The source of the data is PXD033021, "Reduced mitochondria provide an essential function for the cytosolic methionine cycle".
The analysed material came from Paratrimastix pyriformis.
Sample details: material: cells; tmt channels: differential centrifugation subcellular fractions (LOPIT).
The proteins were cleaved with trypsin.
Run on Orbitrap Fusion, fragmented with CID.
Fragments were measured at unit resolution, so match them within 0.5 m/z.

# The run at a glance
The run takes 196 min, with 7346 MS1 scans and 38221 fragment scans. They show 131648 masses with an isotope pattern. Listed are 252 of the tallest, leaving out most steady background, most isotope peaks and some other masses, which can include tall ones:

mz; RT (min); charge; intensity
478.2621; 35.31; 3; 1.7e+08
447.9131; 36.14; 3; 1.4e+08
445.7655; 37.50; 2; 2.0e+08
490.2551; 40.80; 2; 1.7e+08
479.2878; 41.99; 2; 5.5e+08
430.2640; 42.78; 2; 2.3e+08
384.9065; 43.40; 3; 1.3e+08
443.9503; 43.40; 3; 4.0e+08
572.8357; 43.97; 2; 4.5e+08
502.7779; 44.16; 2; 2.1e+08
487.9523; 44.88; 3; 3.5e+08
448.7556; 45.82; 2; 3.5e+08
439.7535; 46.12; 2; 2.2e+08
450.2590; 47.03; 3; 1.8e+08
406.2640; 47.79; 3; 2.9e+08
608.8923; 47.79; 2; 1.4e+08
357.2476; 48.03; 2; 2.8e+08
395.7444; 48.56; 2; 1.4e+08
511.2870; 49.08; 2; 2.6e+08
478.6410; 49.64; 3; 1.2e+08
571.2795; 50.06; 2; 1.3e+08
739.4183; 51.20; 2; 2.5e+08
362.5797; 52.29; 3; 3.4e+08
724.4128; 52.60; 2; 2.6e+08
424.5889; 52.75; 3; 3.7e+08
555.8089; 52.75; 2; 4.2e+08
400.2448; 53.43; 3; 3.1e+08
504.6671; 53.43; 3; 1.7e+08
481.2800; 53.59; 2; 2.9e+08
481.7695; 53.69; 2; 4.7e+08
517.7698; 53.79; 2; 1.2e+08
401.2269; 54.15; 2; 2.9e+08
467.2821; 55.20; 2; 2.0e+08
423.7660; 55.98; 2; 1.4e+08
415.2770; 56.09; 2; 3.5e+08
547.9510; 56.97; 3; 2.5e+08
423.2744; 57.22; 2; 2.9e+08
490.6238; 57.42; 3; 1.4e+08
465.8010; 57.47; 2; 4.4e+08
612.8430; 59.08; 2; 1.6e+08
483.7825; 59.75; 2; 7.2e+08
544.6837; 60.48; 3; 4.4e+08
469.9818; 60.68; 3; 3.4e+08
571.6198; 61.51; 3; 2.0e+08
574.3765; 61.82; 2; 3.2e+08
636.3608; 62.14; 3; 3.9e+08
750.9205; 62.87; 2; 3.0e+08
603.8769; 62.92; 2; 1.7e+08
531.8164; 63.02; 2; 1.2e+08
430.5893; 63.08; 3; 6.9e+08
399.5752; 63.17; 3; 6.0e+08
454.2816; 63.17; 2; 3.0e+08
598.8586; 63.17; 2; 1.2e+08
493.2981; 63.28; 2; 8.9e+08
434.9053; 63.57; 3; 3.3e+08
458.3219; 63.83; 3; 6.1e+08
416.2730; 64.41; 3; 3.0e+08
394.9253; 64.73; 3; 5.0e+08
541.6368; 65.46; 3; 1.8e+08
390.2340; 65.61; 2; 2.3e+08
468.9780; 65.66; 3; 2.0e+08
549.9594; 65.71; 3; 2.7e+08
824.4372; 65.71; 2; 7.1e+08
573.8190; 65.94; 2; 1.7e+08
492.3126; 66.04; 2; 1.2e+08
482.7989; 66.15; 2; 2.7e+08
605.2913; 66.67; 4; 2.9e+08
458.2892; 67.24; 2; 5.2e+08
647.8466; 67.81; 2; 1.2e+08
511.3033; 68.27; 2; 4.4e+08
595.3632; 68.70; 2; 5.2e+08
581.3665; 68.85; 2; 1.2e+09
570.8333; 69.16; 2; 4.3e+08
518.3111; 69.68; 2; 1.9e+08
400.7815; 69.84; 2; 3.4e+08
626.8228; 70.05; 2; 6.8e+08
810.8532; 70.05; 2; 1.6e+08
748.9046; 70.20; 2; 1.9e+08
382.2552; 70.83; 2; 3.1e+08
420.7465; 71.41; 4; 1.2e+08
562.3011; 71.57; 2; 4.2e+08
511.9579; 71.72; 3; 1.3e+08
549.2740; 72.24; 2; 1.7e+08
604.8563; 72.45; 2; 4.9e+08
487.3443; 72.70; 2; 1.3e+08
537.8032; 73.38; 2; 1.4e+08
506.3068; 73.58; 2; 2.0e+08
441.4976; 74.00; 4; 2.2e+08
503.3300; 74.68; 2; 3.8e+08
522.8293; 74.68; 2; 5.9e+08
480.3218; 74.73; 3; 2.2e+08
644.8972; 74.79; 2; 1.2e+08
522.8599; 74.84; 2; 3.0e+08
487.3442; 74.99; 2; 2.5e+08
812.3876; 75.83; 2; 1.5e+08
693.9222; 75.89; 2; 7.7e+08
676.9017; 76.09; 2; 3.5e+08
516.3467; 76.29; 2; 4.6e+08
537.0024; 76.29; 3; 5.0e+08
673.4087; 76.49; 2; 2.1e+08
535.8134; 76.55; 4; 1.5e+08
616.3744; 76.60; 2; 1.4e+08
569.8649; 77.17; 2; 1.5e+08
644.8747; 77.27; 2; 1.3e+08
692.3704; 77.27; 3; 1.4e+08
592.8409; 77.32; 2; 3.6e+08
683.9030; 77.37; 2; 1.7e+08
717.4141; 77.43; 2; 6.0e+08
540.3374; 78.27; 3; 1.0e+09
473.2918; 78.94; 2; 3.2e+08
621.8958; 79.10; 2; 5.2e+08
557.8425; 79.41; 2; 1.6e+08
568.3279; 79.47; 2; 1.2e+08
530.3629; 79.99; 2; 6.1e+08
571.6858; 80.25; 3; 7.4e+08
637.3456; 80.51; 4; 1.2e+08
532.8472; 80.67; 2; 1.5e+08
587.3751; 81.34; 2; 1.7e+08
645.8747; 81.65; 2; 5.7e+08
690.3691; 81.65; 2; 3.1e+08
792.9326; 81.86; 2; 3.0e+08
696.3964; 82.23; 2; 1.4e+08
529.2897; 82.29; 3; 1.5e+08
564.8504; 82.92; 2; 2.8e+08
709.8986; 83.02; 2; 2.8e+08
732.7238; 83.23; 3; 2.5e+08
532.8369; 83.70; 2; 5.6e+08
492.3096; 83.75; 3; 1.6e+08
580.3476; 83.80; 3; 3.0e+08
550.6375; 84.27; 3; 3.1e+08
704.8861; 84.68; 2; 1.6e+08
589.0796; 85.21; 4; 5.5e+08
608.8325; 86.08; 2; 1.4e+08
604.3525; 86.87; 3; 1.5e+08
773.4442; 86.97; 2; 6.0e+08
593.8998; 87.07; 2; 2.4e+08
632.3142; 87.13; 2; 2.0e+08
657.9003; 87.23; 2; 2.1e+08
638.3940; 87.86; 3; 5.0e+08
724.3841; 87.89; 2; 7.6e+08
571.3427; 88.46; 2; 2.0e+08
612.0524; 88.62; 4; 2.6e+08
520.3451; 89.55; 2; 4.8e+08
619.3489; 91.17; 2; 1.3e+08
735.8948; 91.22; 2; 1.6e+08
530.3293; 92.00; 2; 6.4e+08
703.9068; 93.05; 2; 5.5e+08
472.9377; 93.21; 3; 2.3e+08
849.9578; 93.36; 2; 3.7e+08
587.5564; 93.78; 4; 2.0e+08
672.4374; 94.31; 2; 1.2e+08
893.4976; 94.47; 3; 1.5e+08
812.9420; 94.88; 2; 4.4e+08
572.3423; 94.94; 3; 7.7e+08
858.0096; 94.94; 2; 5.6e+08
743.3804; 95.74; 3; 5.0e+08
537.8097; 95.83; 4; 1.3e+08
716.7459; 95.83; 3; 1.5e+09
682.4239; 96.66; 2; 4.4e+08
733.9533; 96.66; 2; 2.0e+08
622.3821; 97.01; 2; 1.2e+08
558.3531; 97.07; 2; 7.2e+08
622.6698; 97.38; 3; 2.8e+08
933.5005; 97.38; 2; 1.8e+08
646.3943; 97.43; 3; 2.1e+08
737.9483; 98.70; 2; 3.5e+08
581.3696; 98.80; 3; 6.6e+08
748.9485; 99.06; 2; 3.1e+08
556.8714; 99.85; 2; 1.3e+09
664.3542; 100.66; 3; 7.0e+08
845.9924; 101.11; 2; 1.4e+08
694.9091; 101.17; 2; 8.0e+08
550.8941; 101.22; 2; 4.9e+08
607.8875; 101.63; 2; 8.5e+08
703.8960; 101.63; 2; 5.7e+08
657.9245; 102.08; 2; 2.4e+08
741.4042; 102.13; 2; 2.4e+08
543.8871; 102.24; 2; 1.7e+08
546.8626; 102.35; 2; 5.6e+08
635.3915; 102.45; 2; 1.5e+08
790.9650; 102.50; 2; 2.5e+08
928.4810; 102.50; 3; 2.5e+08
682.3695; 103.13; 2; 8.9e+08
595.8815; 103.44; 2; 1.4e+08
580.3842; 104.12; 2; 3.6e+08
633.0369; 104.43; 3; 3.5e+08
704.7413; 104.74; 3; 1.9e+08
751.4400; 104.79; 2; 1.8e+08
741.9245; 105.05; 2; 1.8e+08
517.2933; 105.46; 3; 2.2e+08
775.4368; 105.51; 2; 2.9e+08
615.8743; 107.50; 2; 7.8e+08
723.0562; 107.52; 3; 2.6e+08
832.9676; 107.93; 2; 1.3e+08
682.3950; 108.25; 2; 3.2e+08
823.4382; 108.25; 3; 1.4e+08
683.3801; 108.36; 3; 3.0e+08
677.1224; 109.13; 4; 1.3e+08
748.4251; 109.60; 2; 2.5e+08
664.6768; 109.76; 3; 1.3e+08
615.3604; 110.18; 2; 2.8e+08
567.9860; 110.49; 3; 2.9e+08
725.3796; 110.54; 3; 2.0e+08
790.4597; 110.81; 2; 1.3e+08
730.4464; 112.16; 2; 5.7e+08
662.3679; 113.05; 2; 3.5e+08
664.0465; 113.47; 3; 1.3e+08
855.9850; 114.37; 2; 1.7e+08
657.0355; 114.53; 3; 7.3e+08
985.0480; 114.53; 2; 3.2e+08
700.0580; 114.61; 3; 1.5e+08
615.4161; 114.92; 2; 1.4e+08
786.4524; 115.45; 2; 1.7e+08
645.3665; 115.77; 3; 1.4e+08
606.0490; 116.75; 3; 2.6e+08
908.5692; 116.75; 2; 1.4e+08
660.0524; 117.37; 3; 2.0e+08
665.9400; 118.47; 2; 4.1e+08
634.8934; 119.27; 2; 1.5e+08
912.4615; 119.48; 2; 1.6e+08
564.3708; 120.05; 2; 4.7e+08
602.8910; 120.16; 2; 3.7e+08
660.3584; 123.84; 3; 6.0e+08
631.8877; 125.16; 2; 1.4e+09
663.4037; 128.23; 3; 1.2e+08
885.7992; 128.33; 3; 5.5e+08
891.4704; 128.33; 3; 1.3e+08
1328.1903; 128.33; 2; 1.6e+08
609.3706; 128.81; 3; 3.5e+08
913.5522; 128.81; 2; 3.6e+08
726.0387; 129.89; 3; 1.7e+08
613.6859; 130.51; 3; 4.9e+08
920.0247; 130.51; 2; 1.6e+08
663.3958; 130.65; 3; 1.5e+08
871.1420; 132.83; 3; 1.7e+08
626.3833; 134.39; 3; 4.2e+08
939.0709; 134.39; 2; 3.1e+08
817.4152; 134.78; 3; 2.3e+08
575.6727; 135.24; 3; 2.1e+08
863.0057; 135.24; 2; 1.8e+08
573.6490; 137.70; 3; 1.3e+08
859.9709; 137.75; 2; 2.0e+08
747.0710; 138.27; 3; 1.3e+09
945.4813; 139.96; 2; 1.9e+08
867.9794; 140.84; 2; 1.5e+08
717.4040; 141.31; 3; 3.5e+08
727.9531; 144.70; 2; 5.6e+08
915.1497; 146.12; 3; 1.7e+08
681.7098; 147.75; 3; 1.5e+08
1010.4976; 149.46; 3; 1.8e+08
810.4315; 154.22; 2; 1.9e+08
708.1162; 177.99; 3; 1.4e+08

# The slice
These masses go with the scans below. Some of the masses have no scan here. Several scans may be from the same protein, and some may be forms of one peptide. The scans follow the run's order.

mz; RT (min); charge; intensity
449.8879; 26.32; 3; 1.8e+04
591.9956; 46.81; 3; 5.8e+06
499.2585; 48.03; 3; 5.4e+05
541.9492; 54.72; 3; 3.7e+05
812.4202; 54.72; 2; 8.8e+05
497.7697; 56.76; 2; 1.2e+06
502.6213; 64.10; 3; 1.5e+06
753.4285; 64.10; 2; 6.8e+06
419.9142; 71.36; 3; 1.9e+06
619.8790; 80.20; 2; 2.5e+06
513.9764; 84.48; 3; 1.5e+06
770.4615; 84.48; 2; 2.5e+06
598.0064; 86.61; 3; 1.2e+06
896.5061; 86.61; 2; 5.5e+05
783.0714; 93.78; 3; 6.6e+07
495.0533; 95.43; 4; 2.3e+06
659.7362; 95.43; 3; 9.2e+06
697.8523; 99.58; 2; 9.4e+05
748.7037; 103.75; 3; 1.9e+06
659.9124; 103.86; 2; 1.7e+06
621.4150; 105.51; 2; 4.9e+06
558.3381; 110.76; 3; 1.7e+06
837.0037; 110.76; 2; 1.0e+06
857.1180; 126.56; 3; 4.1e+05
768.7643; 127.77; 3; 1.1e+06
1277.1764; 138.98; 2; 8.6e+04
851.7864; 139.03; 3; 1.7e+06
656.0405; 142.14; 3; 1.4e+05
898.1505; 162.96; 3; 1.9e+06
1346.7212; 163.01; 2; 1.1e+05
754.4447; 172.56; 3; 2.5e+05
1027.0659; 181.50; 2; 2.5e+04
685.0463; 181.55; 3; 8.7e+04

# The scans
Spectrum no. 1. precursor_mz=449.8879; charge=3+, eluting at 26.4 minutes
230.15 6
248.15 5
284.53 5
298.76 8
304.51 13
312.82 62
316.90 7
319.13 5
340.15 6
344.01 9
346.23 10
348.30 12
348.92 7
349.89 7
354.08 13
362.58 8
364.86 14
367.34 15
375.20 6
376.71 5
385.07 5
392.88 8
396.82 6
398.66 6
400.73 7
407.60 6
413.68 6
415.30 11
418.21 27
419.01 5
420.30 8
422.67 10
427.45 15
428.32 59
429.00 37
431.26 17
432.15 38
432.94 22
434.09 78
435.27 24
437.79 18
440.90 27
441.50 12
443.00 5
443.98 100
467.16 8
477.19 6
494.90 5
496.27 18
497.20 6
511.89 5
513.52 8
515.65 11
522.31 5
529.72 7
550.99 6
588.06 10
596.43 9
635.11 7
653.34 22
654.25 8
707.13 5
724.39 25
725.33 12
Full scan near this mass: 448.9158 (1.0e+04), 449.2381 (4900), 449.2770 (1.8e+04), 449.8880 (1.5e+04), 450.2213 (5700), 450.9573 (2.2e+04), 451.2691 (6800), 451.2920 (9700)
Proposed peptide: [+229.1629]-HEQAGEYER
How sure: 99%
Source protein: ENTH domain-containing protein (PAPYR_2659, A0ABQ8UNU1)
Peaks accounted for: p-H2O³⁺ at 443.98 | b3²⁺ at 312.82 | y6 at 724.39 | y5 at 653.34 | b2 at 496.27 | b1 at 367.34 | b6²⁺ at 441.50 | y6 13C at 725.33 | b4²⁺ at 348.30 | y4 or a3 at 596.43 | y5 13C at 654.25 | y4²⁺ at 298.76 | y3 at 467.16 | b2 13C at 497.20 | b5²⁺ at 376.71

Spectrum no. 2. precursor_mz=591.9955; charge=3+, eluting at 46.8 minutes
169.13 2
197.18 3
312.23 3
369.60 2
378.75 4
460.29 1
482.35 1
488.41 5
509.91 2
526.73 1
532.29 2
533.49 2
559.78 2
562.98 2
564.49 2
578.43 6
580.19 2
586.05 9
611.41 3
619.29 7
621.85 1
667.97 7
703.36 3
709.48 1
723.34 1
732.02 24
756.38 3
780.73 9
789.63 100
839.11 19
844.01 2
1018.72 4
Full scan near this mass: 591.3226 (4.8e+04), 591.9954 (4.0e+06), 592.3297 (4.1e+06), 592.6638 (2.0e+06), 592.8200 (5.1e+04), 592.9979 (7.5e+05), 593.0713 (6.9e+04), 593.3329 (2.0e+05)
Proposed peptide: no peptide assigned

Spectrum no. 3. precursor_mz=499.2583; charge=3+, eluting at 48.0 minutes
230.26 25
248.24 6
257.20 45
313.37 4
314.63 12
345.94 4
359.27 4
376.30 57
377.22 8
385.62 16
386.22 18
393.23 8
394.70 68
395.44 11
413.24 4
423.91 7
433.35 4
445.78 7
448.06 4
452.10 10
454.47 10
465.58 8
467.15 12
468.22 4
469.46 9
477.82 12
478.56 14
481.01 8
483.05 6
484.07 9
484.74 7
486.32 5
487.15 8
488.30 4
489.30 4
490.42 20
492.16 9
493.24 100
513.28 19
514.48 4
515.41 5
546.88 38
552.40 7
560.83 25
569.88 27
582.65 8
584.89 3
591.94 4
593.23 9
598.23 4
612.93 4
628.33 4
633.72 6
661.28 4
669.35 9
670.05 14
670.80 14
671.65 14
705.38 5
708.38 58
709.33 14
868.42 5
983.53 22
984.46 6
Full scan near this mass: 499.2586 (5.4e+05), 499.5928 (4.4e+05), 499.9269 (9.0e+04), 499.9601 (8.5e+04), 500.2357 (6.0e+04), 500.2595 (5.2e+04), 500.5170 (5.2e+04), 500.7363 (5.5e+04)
Proposed peptide: [+229.1629]-YVTDC[+57.0215]DHK[+229.1629]
How sure: 99%
Source protein: RNA-binding protein Luc7 2 (PAPYR_2228, A0ABQ8UTZ1)
Peaks accounted for: p-H2O³⁺ at 493.24 | y4²⁺ at 394.70 | b4 at 708.38 | y1 at 376.30 | y2²⁺ at 257.20 | b7²⁺ at 560.83 | b6 at 983.53 | y2 at 513.28 | b4 13C at 709.33 | y5²⁺ at 452.10 | b6²⁺ or b2 at 492.16 | b3 at 593.23 | y1 13C at 377.22 | b1 at 393.23 | b6 13C at 984.46 | b5 at 868.42 | y3 at 628.33 | y1-NH3 at 359.27

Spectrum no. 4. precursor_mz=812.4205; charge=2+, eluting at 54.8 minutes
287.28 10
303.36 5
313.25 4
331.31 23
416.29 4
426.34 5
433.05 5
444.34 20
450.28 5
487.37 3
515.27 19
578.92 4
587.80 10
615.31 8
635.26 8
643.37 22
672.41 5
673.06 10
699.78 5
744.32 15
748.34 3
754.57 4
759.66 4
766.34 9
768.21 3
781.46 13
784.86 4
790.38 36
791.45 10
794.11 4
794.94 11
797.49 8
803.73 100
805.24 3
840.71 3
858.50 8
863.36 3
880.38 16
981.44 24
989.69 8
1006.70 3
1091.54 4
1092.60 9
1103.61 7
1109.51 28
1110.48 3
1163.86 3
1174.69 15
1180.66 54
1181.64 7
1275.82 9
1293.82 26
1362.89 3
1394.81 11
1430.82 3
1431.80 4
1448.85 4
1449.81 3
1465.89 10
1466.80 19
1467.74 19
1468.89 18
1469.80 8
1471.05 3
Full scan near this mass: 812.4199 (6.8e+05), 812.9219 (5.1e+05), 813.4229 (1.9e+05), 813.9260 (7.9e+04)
Proposed peptide: [+229.1629]-TIAQTNMNATSSR
How sure: 99%
Source protein: Kinesin-like protein (PAPYR_7349, A0ABQ8UK85)
Peaks accounted for: p-H2O²⁺ at 803.73 | y11 at 1180.66 | y10 at 1109.51 | y12 at 1293.82 | y9 at 981.44 | b1 at 331.31 | b4 at 643.37 | b2 at 444.34 | b3 at 515.27 | y8 at 880.38 | b5 at 744.32 | b9 at 1174.69 | y7 at 766.34 | y10-NH3 at 1092.60 | b10 at 1275.82 | y6 at 635.26 | b7 at 989.69 | a4 at 615.31 | b6 at 858.50 | y11 13C at 1181.64 | b8 at 1103.61 | a1 at 303.36 | y4 at 450.28 | b2-H2O at 426.34 | b12-H2O at 1431.80 | a2 at 416.29 | y10-H2O at 1091.54 | b11 at 1362.89 | a3 at 487.37 | y7-H2O at 748.34 | y8-NH3 at 863.36 | y10 13C at 1110.48

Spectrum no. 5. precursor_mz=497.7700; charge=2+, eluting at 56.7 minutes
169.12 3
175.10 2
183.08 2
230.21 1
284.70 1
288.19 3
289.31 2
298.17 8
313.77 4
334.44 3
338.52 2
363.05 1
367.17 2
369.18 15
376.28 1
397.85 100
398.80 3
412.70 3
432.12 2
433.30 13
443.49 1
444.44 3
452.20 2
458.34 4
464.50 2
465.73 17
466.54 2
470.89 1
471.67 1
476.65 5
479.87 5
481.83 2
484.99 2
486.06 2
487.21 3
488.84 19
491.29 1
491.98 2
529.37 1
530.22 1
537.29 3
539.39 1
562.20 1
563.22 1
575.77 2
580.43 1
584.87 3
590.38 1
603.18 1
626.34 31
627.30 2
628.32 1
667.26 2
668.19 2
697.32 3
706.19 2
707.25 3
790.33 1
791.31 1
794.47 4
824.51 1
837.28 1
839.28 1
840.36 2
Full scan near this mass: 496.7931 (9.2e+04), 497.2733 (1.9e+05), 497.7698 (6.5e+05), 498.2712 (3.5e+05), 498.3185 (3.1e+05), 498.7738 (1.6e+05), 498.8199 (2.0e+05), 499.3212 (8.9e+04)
Proposed peptide: [+42.0106]-SAPAPAPVSR
How sure: 99%
Source protein: Histidine phosphatase family protein (PAPYR_4111, A0ABQ8UPT9)
Peaks accounted for: y8²⁺ at 397.85 | y6 at 626.34 | p-H2O²⁺ at 488.84 | b4 at 369.18 | y9²⁺ at 433.30 | b3 at 298.17 | y8 at 794.47 | y4 at 458.34 | y6²⁺ at 313.77 | y7 at 697.32 | b6 at 537.29 | y6 13C at 627.30

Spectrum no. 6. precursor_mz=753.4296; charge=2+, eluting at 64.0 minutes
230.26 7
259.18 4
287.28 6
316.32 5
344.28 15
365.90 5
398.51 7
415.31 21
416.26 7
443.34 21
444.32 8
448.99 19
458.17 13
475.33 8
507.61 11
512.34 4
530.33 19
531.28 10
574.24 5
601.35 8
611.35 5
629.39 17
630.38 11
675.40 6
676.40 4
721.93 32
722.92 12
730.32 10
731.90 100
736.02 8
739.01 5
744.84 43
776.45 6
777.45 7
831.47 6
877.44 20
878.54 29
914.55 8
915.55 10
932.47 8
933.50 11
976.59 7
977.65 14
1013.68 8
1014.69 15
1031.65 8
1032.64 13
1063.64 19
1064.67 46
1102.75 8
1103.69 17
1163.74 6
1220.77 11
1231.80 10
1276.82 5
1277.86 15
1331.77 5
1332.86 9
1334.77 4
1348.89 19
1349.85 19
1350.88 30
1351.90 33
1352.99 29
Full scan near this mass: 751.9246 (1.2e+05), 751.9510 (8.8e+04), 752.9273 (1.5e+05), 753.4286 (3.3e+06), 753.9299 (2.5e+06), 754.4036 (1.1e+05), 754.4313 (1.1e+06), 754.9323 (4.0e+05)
Proposed peptide: [+229.1629]-GGVSVTTTVAQTR
How sure: 99%
Source protein: Developmentally-regulated G-protein 3 (PAPYR_10559, A0ABQ8U8H5)
Peaks accounted for: p-H2O²⁺ at 744.84 | a3 at 415.31 | b3 at 443.34 | y8 at 877.44 | y10 at 1063.64 | b4 at 530.33 | b5 at 629.39 | b2 at 344.28 | y4-NH3 at 458.17 | b6 at 730.32 | b9-H2O at 1013.68 | b9 at 1031.65 | b10 at 1102.75 | y4 at 475.33 | b8 at 932.47 | b3 13C at 444.32 | b8-H2O at 914.55 | y9 at 976.59 | y6 at 675.40 | b1 at 287.28 | y7 at 776.45 | b7 at 831.47 | b12 at 1331.77 | b5-H2O at 611.35 | y5 at 574.24 | a2 at 316.32 | b4-H2O at 512.34

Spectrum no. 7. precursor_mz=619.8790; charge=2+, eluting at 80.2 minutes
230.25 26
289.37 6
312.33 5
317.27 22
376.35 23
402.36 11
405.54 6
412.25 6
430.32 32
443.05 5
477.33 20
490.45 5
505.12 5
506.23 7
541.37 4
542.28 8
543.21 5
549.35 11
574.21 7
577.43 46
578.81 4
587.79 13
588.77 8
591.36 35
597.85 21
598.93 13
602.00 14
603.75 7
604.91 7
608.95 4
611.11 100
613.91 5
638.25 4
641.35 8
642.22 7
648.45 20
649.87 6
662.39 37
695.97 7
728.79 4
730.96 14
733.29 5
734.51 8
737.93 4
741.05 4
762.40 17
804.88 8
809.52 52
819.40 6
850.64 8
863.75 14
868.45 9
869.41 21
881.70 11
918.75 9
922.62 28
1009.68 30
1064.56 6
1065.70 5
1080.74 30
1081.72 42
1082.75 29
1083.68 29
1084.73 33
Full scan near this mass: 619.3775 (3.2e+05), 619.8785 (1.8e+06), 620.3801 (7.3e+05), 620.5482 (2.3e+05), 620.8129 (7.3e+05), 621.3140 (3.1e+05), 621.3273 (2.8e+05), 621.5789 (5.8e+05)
Proposed peptide: [+229.1629]-SLFANTK[+229.1629]
How sure: 99%
Source protein: RNA-binding protein Luc7 2 (PAPYR_2228, A0ABQ8UTZ1)
Peaks accounted for: p-H2O²⁺ at 611.11 | y5 at 809.52 | b3 at 577.43 | y4 at 662.39 | y3 at 591.36 | b2 at 430.32 | y6 at 922.62 | y1 at 376.35 | b1 at 317.27 | b4 at 648.45 | y2 at 477.33 | b5 at 762.40 | a3 at 549.35 | a2 at 402.36 | a5 at 734.51 | b2-H2O at 412.25 | a1 at 289.37

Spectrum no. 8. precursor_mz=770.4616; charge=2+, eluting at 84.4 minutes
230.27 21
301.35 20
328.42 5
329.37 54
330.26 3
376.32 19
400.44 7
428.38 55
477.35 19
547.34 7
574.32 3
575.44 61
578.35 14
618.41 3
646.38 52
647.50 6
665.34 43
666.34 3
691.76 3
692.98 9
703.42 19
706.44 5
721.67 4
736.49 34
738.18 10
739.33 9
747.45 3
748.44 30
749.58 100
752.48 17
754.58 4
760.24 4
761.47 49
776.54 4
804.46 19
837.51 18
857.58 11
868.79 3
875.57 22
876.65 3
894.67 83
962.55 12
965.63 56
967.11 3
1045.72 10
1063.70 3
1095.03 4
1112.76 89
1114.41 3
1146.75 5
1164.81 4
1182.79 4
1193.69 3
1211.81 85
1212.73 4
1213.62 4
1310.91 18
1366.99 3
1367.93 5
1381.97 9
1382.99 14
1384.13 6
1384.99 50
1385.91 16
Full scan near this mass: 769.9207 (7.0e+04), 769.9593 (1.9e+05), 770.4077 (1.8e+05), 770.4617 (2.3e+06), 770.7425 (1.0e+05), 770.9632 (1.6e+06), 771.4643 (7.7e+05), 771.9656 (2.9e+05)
Proposed peptide: [+229.1629]-VVFAGTASTTK[+229.1629]
How sure: 99%
Source protein: Uncharacterized protein (PAPYR_2303, A0ABQ8UV70)
Peaks accounted for: y9 at 1112.76 | y10 at 1211.81 | y7 at 894.67 | b3 at 575.44 | y8 at 965.63 | b2 at 428.38 | b1 at 329.37 | b4 at 646.38 | p-H2O²⁺ at 761.47 | y4 at 665.34 | y5 at 736.49 | b7 at 875.57 | a1 at 301.35 | b5 at 703.42 | b6 at 804.46 | y1 at 376.32 | y2 at 477.35 | y6 at 837.51 | y3 at 578.35 | b8 at 962.55 | b7-H2O at 857.58 | b9-H2O at 1045.72 | a3 at 547.34 | a2 at 400.44 | b10-H2O at 1146.75 | y10 13C at 1212.73 | b10 at 1164.81 | a6 at 776.54 | y4 13C at 666.34 | a4 at 618.41 | y10-H2O at 1193.69 | b9 at 1063.70

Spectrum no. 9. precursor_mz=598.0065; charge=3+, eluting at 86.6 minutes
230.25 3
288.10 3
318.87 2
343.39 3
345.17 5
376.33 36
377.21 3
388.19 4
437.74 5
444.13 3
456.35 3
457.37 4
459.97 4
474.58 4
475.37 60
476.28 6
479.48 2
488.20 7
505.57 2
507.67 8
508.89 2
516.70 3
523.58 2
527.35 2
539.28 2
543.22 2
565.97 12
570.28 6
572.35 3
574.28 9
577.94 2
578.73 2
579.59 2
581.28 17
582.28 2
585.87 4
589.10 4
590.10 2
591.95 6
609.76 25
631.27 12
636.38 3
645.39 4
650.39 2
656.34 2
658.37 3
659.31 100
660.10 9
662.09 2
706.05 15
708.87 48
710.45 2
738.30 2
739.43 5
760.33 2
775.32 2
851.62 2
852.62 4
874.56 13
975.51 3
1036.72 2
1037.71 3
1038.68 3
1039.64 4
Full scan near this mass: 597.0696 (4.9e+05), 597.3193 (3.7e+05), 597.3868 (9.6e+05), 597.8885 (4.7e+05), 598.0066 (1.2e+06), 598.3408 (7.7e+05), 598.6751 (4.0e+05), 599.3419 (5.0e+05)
Proposed peptide: [+229.1629]-SANC[+57.0215]LVTGEGVVK[+229.1629]
How sure: 99%
Source protein: Mitogen-activated protein kinase kinase kinase 2 (PAPYR_4265, A0ABQ8UJZ0)
Peaks accounted for: b11²⁺ at 659.31 | y2 at 475.37 | b12²⁺ at 708.87 | y1 at 376.33 | b10²⁺ at 609.76 | b9²⁺ at 581.28 | b6 at 874.56 | y9²⁺ at 565.97 | y4 at 631.27 | y3 at 574.28 | y2 13C at 476.28 | b6²⁺ at 437.74 | y2-H2O at 457.37 | b2 at 388.19 | y7²⁺ at 459.97 | b7 at 975.51 | y1 13C at 377.21 | b5 at 775.32

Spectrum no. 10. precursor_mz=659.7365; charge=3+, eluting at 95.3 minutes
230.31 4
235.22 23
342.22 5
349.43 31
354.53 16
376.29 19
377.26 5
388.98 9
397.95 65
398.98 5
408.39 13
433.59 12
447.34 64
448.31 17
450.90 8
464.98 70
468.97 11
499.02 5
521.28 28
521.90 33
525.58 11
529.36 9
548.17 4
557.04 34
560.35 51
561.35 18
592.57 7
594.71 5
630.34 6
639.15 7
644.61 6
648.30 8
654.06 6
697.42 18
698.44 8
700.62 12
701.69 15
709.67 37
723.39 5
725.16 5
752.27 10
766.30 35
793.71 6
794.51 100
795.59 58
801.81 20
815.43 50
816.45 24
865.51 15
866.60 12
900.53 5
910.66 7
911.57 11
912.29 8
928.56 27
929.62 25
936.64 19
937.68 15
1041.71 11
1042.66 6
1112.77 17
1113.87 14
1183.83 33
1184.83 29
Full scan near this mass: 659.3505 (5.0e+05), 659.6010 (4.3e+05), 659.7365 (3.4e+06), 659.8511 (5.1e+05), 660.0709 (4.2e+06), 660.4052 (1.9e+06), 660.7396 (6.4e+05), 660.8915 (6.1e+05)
Proposed peptide: [+229.1629]-AVETANIIAAPHLAK[+229.1629]
How sure: 99%
Source protein: Histidine phosphatase family protein (PAPYR_4111, A0ABQ8UPT9)
Peaks accounted for: y5 at 794.51 | b7²⁺ at 464.98 | y5²⁺ at 397.95 | y2 at 447.34 | y5 13C at 795.59 | y3 at 560.35 | b6 at 815.43 | b12²⁺ at 709.67 | b13²⁺ at 766.30 | b9²⁺ at 557.04 | b10 at 1183.83 | y4²⁺ at 349.43 | b10 13C at 1184.83 | b8²⁺ at 521.28 | b7 at 928.56 | b6 13C at 816.45 | b14²⁺ at 801.81 | y7 at 936.64 | y1 at 376.29 | y3 13C at 561.35 | y4 at 697.42 | b9 at 1112.77 | y2 13C at 448.31 | y6 at 865.51 | b9 13C at 1113.87 | b6²⁺ at 408.39 | y6²⁺ at 433.59 | b12-H2O²⁺ at 700.62 | y7²⁺ at 468.97 | y8²⁺ at 525.58 | b8 at 1041.71 | b7-NH3 at 911.57 | b3 at 529.36 | y4 13C at 698.44 | b10²⁺ at 592.57 | y10²⁺ at 639.15 | p-H2O³⁺ at 654.06 | b4 at 630.34 | b8 13C at 1042.66 | y12²⁺ at 725.16 | y1 13C at 377.26

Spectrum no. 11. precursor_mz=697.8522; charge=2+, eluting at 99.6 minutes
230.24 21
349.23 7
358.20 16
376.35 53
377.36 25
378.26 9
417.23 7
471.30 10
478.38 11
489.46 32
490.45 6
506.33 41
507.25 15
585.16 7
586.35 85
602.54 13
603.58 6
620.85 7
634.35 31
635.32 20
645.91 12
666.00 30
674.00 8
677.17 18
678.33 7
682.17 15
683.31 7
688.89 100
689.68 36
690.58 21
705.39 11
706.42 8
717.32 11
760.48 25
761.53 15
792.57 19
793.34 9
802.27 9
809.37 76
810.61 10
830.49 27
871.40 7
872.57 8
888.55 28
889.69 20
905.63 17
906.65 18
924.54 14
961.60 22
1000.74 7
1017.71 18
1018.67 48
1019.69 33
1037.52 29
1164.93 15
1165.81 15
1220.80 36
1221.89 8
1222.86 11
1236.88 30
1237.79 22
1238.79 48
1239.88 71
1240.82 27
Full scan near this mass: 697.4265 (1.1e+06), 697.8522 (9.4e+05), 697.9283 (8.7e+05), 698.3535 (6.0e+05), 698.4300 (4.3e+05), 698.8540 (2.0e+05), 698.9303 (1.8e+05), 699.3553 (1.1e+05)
Proposed peptide: [+229.1629]-QLDMLMGSDR
How sure: 99%
Source protein: RNA-binding protein Luc7 2 (PAPYR_2228, A0ABQ8UTZ1)
Peaks accounted for: p-H2O²⁺ at 688.89 | b3 at 586.35 | y7 at 809.37 | b7 at 1018.67 | b9 at 1220.80 | b7 13C at 1019.69 | y9 at 1037.52 | b5 at 830.49 | b6 at 961.60 | b1 at 358.20 | y8 at 924.54 | b4 at 717.32 | b2 at 471.30 | b9 13C at 1221.89 | b7-H2O at 1000.74 | y4-NH3 at 417.23

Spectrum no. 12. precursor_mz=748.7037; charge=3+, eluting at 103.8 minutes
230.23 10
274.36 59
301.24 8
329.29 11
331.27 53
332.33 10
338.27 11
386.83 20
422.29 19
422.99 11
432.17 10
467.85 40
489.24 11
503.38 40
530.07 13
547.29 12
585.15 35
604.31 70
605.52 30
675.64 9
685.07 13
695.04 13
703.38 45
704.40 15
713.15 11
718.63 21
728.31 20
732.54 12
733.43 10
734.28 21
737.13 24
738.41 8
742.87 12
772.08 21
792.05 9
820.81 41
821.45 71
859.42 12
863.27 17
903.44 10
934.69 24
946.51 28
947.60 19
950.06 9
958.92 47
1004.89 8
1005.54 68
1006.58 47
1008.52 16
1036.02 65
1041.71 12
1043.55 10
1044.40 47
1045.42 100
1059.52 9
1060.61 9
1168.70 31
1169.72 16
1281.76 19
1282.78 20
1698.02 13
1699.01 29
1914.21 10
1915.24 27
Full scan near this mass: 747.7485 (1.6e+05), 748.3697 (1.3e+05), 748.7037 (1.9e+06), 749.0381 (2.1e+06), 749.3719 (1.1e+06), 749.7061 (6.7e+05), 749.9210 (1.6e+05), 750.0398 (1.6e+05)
Proposed peptide: [+229.1629]-VC[+57.0215]DVC[+57.0215]AAYLSITDTDRR
How sure: 99%
Source protein: RNA-binding protein Luc7 2 (PAPYR_2228, A0ABQ8UTZ1)
Peaks accounted for: b3 at 604.31 | b7 at 1005.54 | y4²⁺ at 274.36 | y2 at 331.27 | y16²⁺ at 958.92 | b7 13C at 1006.58 | b4 at 703.38 | y14²⁺ at 820.81 | b6²⁺ at 467.85 | b7²⁺ at 503.38 | b8²⁺ at 585.15 | b8 at 1168.70 | y8-NH3 at 946.51 | y8-NH3 13C at 947.60 | b9 at 1281.76 | b8 13C at 1169.72 | b4 13C at 704.40 | b10²⁺ at 685.07 | y9-H2O²⁺ at 530.07 | p-H2O³⁺ at 742.87 | y4 at 547.29 | b11-H2O²⁺ at 732.54 | y7-NH3 at 859.42 | b1 at 329.29 | b2 at 489.24 | b12²⁺ at 792.05 | a1 at 301.24

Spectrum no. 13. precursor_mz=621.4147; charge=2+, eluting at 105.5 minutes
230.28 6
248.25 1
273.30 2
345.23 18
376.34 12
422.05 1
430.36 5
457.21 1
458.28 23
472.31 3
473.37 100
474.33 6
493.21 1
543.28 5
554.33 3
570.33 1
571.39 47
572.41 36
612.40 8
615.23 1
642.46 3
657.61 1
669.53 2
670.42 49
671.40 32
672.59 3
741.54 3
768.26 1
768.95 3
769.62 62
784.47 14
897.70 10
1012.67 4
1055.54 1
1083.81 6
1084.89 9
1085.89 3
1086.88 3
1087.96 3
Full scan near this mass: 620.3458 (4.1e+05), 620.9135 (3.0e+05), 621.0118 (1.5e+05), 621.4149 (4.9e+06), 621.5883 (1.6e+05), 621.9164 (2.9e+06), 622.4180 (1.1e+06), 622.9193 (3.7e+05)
Proposed peptide: [+229.1629]-DLLVVPK[+229.1629]
How sure: 99%
Source protein: Kinesin-like protein (PAPYR_7349, A0ABQ8UK85)
Peaks accounted for: y2 at 473.37 | b5 at 769.62 | b4 at 670.42 | b3 at 571.39 | b2 at 458.28 | b1 at 345.23 | y5 at 784.47 | y1 at 376.34 | y6 at 897.70 | p-H2O²⁺ at 612.40 | y2 13C at 474.33 | a3 at 543.28 | a2 at 430.36 | a5 at 741.54 | a4 at 642.46

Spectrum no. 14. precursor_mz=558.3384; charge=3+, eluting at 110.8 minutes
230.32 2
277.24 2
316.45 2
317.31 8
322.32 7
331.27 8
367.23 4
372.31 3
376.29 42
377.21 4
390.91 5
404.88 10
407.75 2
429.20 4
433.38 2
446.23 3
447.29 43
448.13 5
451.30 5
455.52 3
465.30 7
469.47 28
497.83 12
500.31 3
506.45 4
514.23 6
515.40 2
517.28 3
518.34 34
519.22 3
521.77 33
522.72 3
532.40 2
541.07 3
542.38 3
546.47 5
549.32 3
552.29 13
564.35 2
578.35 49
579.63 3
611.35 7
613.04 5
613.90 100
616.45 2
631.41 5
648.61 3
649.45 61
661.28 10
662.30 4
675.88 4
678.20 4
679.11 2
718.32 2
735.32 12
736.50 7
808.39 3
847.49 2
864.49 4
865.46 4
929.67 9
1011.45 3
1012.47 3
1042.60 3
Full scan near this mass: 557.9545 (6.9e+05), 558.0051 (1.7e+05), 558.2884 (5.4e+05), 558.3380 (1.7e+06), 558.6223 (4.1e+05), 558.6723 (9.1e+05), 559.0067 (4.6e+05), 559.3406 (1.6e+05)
Proposed peptide: [+229.1629]-QAQSVADLLAAK[+229.1629]
How sure: 99%
Source protein: Histidine phosphatase family protein (PAPYR_4111, A0ABQ8UPT9)
Peaks accounted for: b10²⁺ at 613.90 | b11²⁺ at 649.45 | b9²⁺ at 578.35 | y2 at 447.29 | y1 at 376.29 | y3 at 518.34 | b8²⁺ at 521.77 | p-H2O³⁺ at 552.29 | b7 at 929.67 | y4 at 631.41 | y2 13C at 448.13 | y1 13C at 377.21 | b8 at 1042.60 | y3 13C at 519.22 | y3-H2O at 500.31 | b6²⁺ at 407.75

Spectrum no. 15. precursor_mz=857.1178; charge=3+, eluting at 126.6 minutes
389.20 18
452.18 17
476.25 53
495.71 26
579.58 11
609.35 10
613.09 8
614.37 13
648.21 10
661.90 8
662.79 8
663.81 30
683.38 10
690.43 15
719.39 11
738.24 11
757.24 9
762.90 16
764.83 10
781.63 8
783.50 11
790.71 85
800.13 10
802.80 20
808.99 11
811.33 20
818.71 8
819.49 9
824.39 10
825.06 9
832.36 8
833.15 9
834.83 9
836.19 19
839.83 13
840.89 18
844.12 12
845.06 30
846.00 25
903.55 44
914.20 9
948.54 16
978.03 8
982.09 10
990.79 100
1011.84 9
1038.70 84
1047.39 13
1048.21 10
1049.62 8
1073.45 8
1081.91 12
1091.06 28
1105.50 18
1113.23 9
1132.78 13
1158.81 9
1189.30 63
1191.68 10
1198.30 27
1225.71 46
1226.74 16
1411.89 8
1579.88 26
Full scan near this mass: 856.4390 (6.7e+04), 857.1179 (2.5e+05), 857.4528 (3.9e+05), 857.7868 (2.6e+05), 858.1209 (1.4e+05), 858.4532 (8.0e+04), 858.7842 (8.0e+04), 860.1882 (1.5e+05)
Proposed peptide: [+229.1629]-TAM[+15.9949]VAALSPASVNYEETLSTLR
How sure: 99%
Source protein: Kinesin-like protein (PAPYR_7349, A0ABQ8UK85)
Peaks accounted for: b17²⁺ or b8 at 990.79 | y14²⁺ at 790.71 | b18-H2O²⁺ at 1038.70 | b21-H2O²⁺ at 1189.30 | y4 at 476.25 | y10 at 1225.71 | b7 at 903.55 | b12-H2O²⁺ at 663.81 | b19²⁺ at 1091.06 | b21²⁺ at 1198.30 | y14 at 1579.88 | b14²⁺ at 811.33 | y3 at 389.20 | y8 at 948.54 | y10 13C at 1226.74 | y6 at 690.43 | b11-H2O²⁺ at 614.37 | b20-H2O²⁺ at 1132.78 | b5 at 719.39 | b17-H2O²⁺ at 982.09 | b4 at 648.21 | b10 at 1158.81 | y15-H2O²⁺ at 825.06 | y7 at 819.49 | y14-H2O²⁺ at 781.63 | y12 at 1411.89

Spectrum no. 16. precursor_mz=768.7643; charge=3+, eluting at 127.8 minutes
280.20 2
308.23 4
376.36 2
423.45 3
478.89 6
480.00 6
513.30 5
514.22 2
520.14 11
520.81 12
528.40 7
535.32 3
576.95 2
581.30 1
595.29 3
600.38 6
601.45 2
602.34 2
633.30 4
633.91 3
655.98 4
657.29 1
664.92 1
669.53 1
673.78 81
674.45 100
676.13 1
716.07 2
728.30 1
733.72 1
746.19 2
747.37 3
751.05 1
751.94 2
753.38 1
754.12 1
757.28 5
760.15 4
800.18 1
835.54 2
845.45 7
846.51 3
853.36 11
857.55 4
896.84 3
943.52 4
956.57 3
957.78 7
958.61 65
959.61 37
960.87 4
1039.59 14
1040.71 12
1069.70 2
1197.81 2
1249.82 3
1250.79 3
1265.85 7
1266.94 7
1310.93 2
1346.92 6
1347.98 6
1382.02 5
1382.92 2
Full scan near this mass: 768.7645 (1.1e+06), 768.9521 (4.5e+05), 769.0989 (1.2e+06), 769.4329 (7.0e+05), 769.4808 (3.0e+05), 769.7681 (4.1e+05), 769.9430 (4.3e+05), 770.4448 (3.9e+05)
Proposed peptide: [+229.1629]-IASTNELPPIPDNISPQLR
How sure: 99%
Source protein: Mitogen-activated protein kinase kinase kinase 2 (PAPYR_4265, A0ABQ8UJZ0)
Peaks accounted for: y12²⁺ at 673.78 | b7 at 958.61 | b7 13C at 959.61 | y9 at 1039.59 | y9 13C at 1040.71 | y9²⁺ at 520.14 | b14²⁺ at 853.36 | b6 at 845.45 | b10 at 1265.85 | b10 13C at 1266.94 | y12 at 1346.92 | y12 13C at 1347.98 | y5 at 600.38 | y4 at 513.30 | b6 13C at 846.51 | y11 at 1249.82 | y5 13C at 601.45 | y4 13C at 514.22

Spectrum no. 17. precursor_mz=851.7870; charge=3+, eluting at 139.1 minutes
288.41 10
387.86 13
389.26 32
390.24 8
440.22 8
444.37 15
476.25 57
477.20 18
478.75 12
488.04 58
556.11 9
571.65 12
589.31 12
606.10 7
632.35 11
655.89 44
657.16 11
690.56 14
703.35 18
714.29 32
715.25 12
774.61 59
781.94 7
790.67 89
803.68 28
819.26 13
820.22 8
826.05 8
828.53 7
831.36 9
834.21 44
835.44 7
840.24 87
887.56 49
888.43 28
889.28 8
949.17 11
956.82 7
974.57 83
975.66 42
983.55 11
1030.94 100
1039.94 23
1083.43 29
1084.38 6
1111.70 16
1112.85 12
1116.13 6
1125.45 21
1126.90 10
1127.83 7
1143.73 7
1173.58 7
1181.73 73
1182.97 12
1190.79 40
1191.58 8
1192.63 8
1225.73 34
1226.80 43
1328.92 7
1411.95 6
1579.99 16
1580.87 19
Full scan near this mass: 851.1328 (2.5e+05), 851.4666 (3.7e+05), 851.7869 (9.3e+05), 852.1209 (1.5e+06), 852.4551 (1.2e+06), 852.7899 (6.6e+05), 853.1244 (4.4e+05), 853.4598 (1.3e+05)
Relative to scan 15, the neutral mass is about 15.99 Da lighter. Shared peaks include that scan's y3, y4, y6, y10 and y14²⁺. Moved by the same mass, divided by the ion's charge: that scan's b4 to 632.35, b5 to 703.35, b7 to 887.56, b14²⁺ to 803.68, b19²⁺ to 1083.43.
Proposed peptide: [+229.1629]-TAMVAALSPASVNYEETLSTLR
How sure: 99%
Source protein: Kinesin-like protein (PAPYR_7349, A0ABQ8UK85)
Peaks accounted for: y14²⁺ at 790.67 | b8 at 974.57 | b8²⁺ at 488.04 | y4 at 476.25 | b7 at 887.56 | b12-H2O²⁺ at 655.89 | y15²⁺ at 834.21 | b8 13C at 975.66 | y10 at 1225.73 | y3 at 389.26 | b19²⁺ at 1083.43 | b14²⁺ at 803.68 | b7 13C at 888.43 | b18²⁺ at 1039.94 | y4 13C at 477.20 | b5 at 703.35 | y9 at 1111.70 | b7²⁺ at 444.37 | y6 at 690.56 | b6²⁺ at 387.86 | y9 13C at 1112.85 | y5 at 589.31 | b4 at 632.35 | y2 at 288.41 | y3 13C at 390.24 | b12 at 1328.92

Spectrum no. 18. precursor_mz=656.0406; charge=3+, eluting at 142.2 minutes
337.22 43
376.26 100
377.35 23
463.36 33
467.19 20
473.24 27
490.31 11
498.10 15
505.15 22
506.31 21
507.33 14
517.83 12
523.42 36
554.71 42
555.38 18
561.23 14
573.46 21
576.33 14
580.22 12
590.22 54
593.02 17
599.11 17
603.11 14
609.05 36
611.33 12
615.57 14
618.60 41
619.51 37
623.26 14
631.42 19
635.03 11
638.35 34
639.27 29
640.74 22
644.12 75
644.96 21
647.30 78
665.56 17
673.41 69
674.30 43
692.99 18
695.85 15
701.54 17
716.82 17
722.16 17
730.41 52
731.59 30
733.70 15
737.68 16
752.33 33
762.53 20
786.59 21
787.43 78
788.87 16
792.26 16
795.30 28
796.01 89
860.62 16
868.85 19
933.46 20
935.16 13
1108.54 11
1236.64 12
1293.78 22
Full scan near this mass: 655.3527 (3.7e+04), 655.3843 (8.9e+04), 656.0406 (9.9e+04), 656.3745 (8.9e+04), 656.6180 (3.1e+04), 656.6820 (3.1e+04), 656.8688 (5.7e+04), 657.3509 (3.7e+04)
Proposed peptide: [+229.1629]-DVFQEFIAGGPISK[+229.1629]
How sure: 99%
Source protein: Mitogen-activated protein kinase kinase kinase 2 (PAPYR_4265, A0ABQ8UJZ0)
Peaks accounted for: y1 at 376.26 | b13²⁺ at 796.01 | y6 at 787.43 | b10²⁺ at 647.30 | y4 at 673.41 | b8²⁺ at 590.22 | y5 at 730.41 | y4²⁺ at 337.22 | b7²⁺ at 554.71 | b9²⁺ at 618.60 | b10-H2O²⁺ at 638.35 | y2 at 463.36 | b12²⁺ at 752.33 | y5 13C at 731.59 | y1 13C at 377.35 | b10 at 1293.78 | b11²⁺ at 695.85 | y3 at 576.33 | b9 at 1236.64 | b7 at 1108.54

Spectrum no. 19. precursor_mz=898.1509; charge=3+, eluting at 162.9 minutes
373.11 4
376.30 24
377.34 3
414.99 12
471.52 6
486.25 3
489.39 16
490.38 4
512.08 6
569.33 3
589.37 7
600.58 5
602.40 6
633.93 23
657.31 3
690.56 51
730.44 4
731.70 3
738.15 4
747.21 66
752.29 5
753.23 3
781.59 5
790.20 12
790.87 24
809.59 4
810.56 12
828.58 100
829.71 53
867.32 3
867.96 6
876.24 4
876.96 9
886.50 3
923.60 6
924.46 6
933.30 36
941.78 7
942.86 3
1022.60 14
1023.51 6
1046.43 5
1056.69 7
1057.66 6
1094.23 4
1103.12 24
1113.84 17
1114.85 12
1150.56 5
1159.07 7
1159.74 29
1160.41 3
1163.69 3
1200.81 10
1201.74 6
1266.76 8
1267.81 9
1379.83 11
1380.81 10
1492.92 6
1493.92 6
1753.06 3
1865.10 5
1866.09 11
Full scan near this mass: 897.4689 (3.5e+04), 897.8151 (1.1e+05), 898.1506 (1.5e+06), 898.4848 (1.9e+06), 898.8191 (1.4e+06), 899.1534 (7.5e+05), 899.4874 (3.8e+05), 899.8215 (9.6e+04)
Proposed peptide: [+229.1629]-ETEYGNVDELLSGDLPELLK[+229.1629]
How sure: 99%
Source protein: Uncharacterized protein (PAPYR_2303, A0ABQ8UV70)
Peaks accounted for: y5 at 828.58 | b11²⁺ at 747.21 | y5 13C at 829.71 | b10²⁺ at 690.56 | b15²⁺ at 933.30 | b12²⁺ at 790.87 | y1 at 376.30 | b9²⁺ at 633.93 | y8 at 1113.84 | y2 at 489.39 | b7 at 1022.60 | y5²⁺ at 414.99 | y8 13C at 1114.85 | y15-H2O at 1866.09 | b10 at 1379.83 | y9 at 1200.81 | b10 13C at 1380.81 | b9 at 1266.76 | y7 at 1056.69 | y6 at 941.78 | b3 at 589.37 | b11 13C at 1493.92 | y9 13C at 1201.74 | b11 at 1492.92 | b7 13C at 1023.51 | b6 at 923.60 | y3 at 602.40 | b17²⁺ at 1046.43 | b4 at 752.29 | b15 at 1865.10 | b5 at 809.59 | y2 13C at 490.38 | b11-H2O²⁺ at 738.15 | y4 at 731.70 | y14-NH3 at 1753.06 | y1 13C at 377.34 | b4 13C at 753.23

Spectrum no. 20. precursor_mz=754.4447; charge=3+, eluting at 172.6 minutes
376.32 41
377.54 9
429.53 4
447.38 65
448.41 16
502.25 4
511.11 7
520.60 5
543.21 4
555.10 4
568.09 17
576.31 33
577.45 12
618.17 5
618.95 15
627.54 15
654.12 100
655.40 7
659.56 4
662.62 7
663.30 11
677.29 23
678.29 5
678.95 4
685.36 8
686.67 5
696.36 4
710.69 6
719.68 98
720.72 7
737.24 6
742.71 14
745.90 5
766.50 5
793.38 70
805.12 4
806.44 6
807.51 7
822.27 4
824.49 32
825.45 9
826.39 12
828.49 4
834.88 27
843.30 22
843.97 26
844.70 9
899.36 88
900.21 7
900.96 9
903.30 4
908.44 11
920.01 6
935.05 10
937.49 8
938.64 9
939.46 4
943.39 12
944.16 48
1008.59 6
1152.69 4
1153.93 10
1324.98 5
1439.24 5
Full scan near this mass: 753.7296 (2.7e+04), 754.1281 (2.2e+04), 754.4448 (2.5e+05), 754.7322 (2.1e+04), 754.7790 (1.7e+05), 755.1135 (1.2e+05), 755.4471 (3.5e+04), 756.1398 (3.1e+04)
Proposed peptide: [+229.1629]-GLPLADAATLTAIFTEAK[+229.1629]
How sure: 99%
Source protein: Carbohydrate kinase (PAPYR_8471, A0ABQ8UG24)
Peaks accounted for: b12-H2O²⁺ at 654.12 | b13²⁺ at 719.68 | b16-H2O²⁺ at 899.36 | b14²⁺ at 793.38 | y2 at 447.38 | y1 at 376.32 | y3 at 576.31 | y5 at 824.49 | b15²⁺ at 843.97 | y4 at 677.29 | b10-H2O²⁺ at 568.09 | y2 13C at 448.41 | b11²⁺ at 627.54 | b17²⁺ at 943.39 | y14²⁺ at 826.39 | y3 13C at 577.45 | b12²⁺ or b5-H2O at 663.30 | b16²⁺ at 908.44 | b8 at 938.64 | y5 13C at 825.45 | y6 at 937.49 | y10²⁺ at 662.62 | y5-NH3 at 807.51 | y7 at 1008.59 | y5-H2O at 806.44 | b12 at 1324.98 | y4 13C at 678.29 | b9²⁺ at 520.60 | y4-H2O at 659.56 | b10 at 1152.69 | b8 13C at 939.46

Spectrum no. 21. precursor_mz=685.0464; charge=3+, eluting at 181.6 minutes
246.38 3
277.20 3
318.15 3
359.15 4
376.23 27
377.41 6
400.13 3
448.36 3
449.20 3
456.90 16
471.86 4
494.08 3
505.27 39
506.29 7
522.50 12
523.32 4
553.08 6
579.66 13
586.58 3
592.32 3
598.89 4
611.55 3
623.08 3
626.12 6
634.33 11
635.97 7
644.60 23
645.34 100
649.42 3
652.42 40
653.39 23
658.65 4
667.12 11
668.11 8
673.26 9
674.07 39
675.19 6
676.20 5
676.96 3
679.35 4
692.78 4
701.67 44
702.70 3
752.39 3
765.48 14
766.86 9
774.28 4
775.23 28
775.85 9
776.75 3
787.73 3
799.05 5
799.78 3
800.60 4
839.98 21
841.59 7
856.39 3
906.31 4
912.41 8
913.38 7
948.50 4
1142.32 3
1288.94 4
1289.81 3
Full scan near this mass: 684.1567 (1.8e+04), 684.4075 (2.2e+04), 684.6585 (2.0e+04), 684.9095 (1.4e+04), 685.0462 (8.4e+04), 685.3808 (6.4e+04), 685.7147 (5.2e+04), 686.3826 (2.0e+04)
Proposed peptide: [+229.1629]-QLAQEIMNMLFEK[+229.1629]
How sure: 99%
Source protein: ENTH domain-containing protein (PAPYR_2659, A0ABQ8UNU1)
Peaks accounted for: b10²⁺ at 701.67 | y3 at 652.42 | y2 at 505.27 | b11²⁺ at 775.23 | y1 at 376.23 | b9²⁺ at 644.60 | b6²⁺ at 456.90 | y4 at 765.48 | b8²⁺ at 579.66 | b7²⁺ at 522.50 | y3-H2O at 634.33 | b6 at 912.41 | y2 13C at 506.29 | y1 13C at 377.41

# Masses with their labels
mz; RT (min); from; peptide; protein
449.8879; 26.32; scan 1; [+229.1629]-HEQAGEYER; ENTH domain-containing protein (A0ABQ8UNU1)
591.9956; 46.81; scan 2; unassigned; -
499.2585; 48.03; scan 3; [+229.1629]-YVTDC[+57.0215]DHK[+229.1629]; RNA-binding protein Luc7 2 (A0ABQ8UTZ1)
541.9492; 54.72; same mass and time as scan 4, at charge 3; [+229.1629]-TIAQTNMNATSSR; Kinesin-like protein (A0ABQ8UK85)
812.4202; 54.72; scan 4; [+229.1629]-TIAQTNMNATSSR; Kinesin-like protein (A0ABQ8UK85)
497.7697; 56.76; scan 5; [+42.0106]-SAPAPAPVSR; Histidine phosphatase family protein (A0ABQ8UPT9)
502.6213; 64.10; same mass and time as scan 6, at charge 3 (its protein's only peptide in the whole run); [+229.1629]-GGVSVTTTVAQTR; Developmentally-regulated G-protein 3 (A0ABQ8U8H5) (rests on one peptide)
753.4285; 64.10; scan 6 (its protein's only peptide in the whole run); [+229.1629]-GGVSVTTTVAQTR; Developmentally-regulated G-protein 3 (A0ABQ8U8H5) (rests on one peptide)
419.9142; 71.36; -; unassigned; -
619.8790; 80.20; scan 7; [+229.1629]-SLFANTK[+229.1629]; RNA-binding protein Luc7 2 (A0ABQ8UTZ1)
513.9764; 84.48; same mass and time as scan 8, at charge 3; [+229.1629]-VVFAGTASTTK[+229.1629]; Uncharacterized protein (A0ABQ8UV70)
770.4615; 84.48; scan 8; [+229.1629]-VVFAGTASTTK[+229.1629]; Uncharacterized protein (A0ABQ8UV70)
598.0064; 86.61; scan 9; [+229.1629]-SANC[+57.0215]LVTGEGVVK[+229.1629]; Mitogen-activated protein kinase kinase kinase 2 (A0ABQ8UJZ0)
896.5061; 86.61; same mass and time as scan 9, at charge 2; [+229.1629]-SANC[+57.0215]LVTGEGVVK[+229.1629]; Mitogen-activated protein kinase kinase kinase 2 (A0ABQ8UJZ0)
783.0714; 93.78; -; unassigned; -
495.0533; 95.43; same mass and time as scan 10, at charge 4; [+229.1629]-AVETANIIAAPHLAK[+229.1629]; Histidine phosphatase family protein (A0ABQ8UPT9)
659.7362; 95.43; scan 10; [+229.1629]-AVETANIIAAPHLAK[+229.1629]; Histidine phosphatase family protein (A0ABQ8UPT9)
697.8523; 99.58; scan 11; [+229.1629]-QLDMLMGSDR; RNA-binding protein Luc7 2 (A0ABQ8UTZ1)
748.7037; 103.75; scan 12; [+229.1629]-VC[+57.0215]DVC[+57.0215]AAYLSITDTDRR; RNA-binding protein Luc7 2 (A0ABQ8UTZ1)
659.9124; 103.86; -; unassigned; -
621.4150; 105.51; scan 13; [+229.1629]-DLLVVPK[+229.1629]; Kinesin-like protein (A0ABQ8UK85)
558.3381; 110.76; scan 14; [+229.1629]-QAQSVADLLAAK[+229.1629]; Histidine phosphatase family protein (A0ABQ8UPT9)
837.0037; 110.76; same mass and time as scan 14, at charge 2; [+229.1629]-QAQSVADLLAAK[+229.1629]; Histidine phosphatase family protein (A0ABQ8UPT9)
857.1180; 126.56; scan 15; [+229.1629]-TAM[+15.9949]VAALSPASVNYEETLSTLR; Kinesin-like protein (A0ABQ8UK85)
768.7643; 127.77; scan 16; [+229.1629]-IASTNELPPIPDNISPQLR; Mitogen-activated protein kinase kinase kinase 2 (A0ABQ8UJZ0)
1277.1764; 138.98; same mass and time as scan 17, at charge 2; [+229.1629]-TAMVAALSPASVNYEETLSTLR; Kinesin-like protein (A0ABQ8UK85)
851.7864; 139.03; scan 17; [+229.1629]-TAMVAALSPASVNYEETLSTLR; Kinesin-like protein (A0ABQ8UK85)
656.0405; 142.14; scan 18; [+229.1629]-DVFQEFIAGGPISK[+229.1629]; Mitogen-activated protein kinase kinase kinase 2 (A0ABQ8UJZ0)
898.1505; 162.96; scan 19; [+229.1629]-ETEYGNVDELLSGDLPELLK[+229.1629]; Uncharacterized protein (A0ABQ8UV70)
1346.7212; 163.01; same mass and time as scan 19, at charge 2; [+229.1629]-ETEYGNVDELLSGDLPELLK[+229.1629]; Uncharacterized protein (A0ABQ8UV70)
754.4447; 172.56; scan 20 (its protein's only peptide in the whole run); [+229.1629]-GLPLADAATLTAIFTEAK[+229.1629]; Carbohydrate kinase (A0ABQ8UG24) (rests on one peptide)
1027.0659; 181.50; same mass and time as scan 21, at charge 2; [+229.1629]-QLAQEIMNMLFEK[+229.1629]; ENTH domain-containing protein (A0ABQ8UNU1)
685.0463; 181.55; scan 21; [+229.1629]-QLAQEIMNMLFEK[+229.1629]; ENTH domain-containing protein (A0ABQ8UNU1)

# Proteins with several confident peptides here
- Scans 1 and 21: 2 peptides of ENTH domain-containing protein (PAPYR_2659, A0ABQ8UNU1). These scans cover residues 106-118 and 245-253 of its 568 residues.
- Scans 3, 7, 11 and 12: 4 peptides of RNA-binding protein Luc7 2 (PAPYR_2228, A0ABQ8UTZ1). These scans cover residues 7-16, 45-51, 91-98 and 194-210 of its 267 residues.
- Scans 4, 13, 15 and 17: 3 peptides of Kinesin-like protein (PAPYR_7349, A0ABQ8UK85). These scans cover residues 170-176, 222-234 and 339-360 of its 381 residues.
- Scans 5, 10 and 14: 3 peptides of Histidine phosphatase family protein (PAPYR_4111, A0ABQ8UPT9). These scans cover residues 2-11, 47-58 and 71-85 of its 240 residues.
- Scans 8 and 19: 2 peptides of Uncharacterized protein (PAPYR_2303, A0ABQ8UV70). These scans cover residues 53-72 and 130-140 of its 505 residues.
- Scans 9, 16 and 18: 3 peptides of Mitogen-activated protein kinase kinase kinase 2 (PAPYR_4265, A0ABQ8UJZ0). These scans cover residues 203-216, 255-267 and 344-362 of its 392 residues.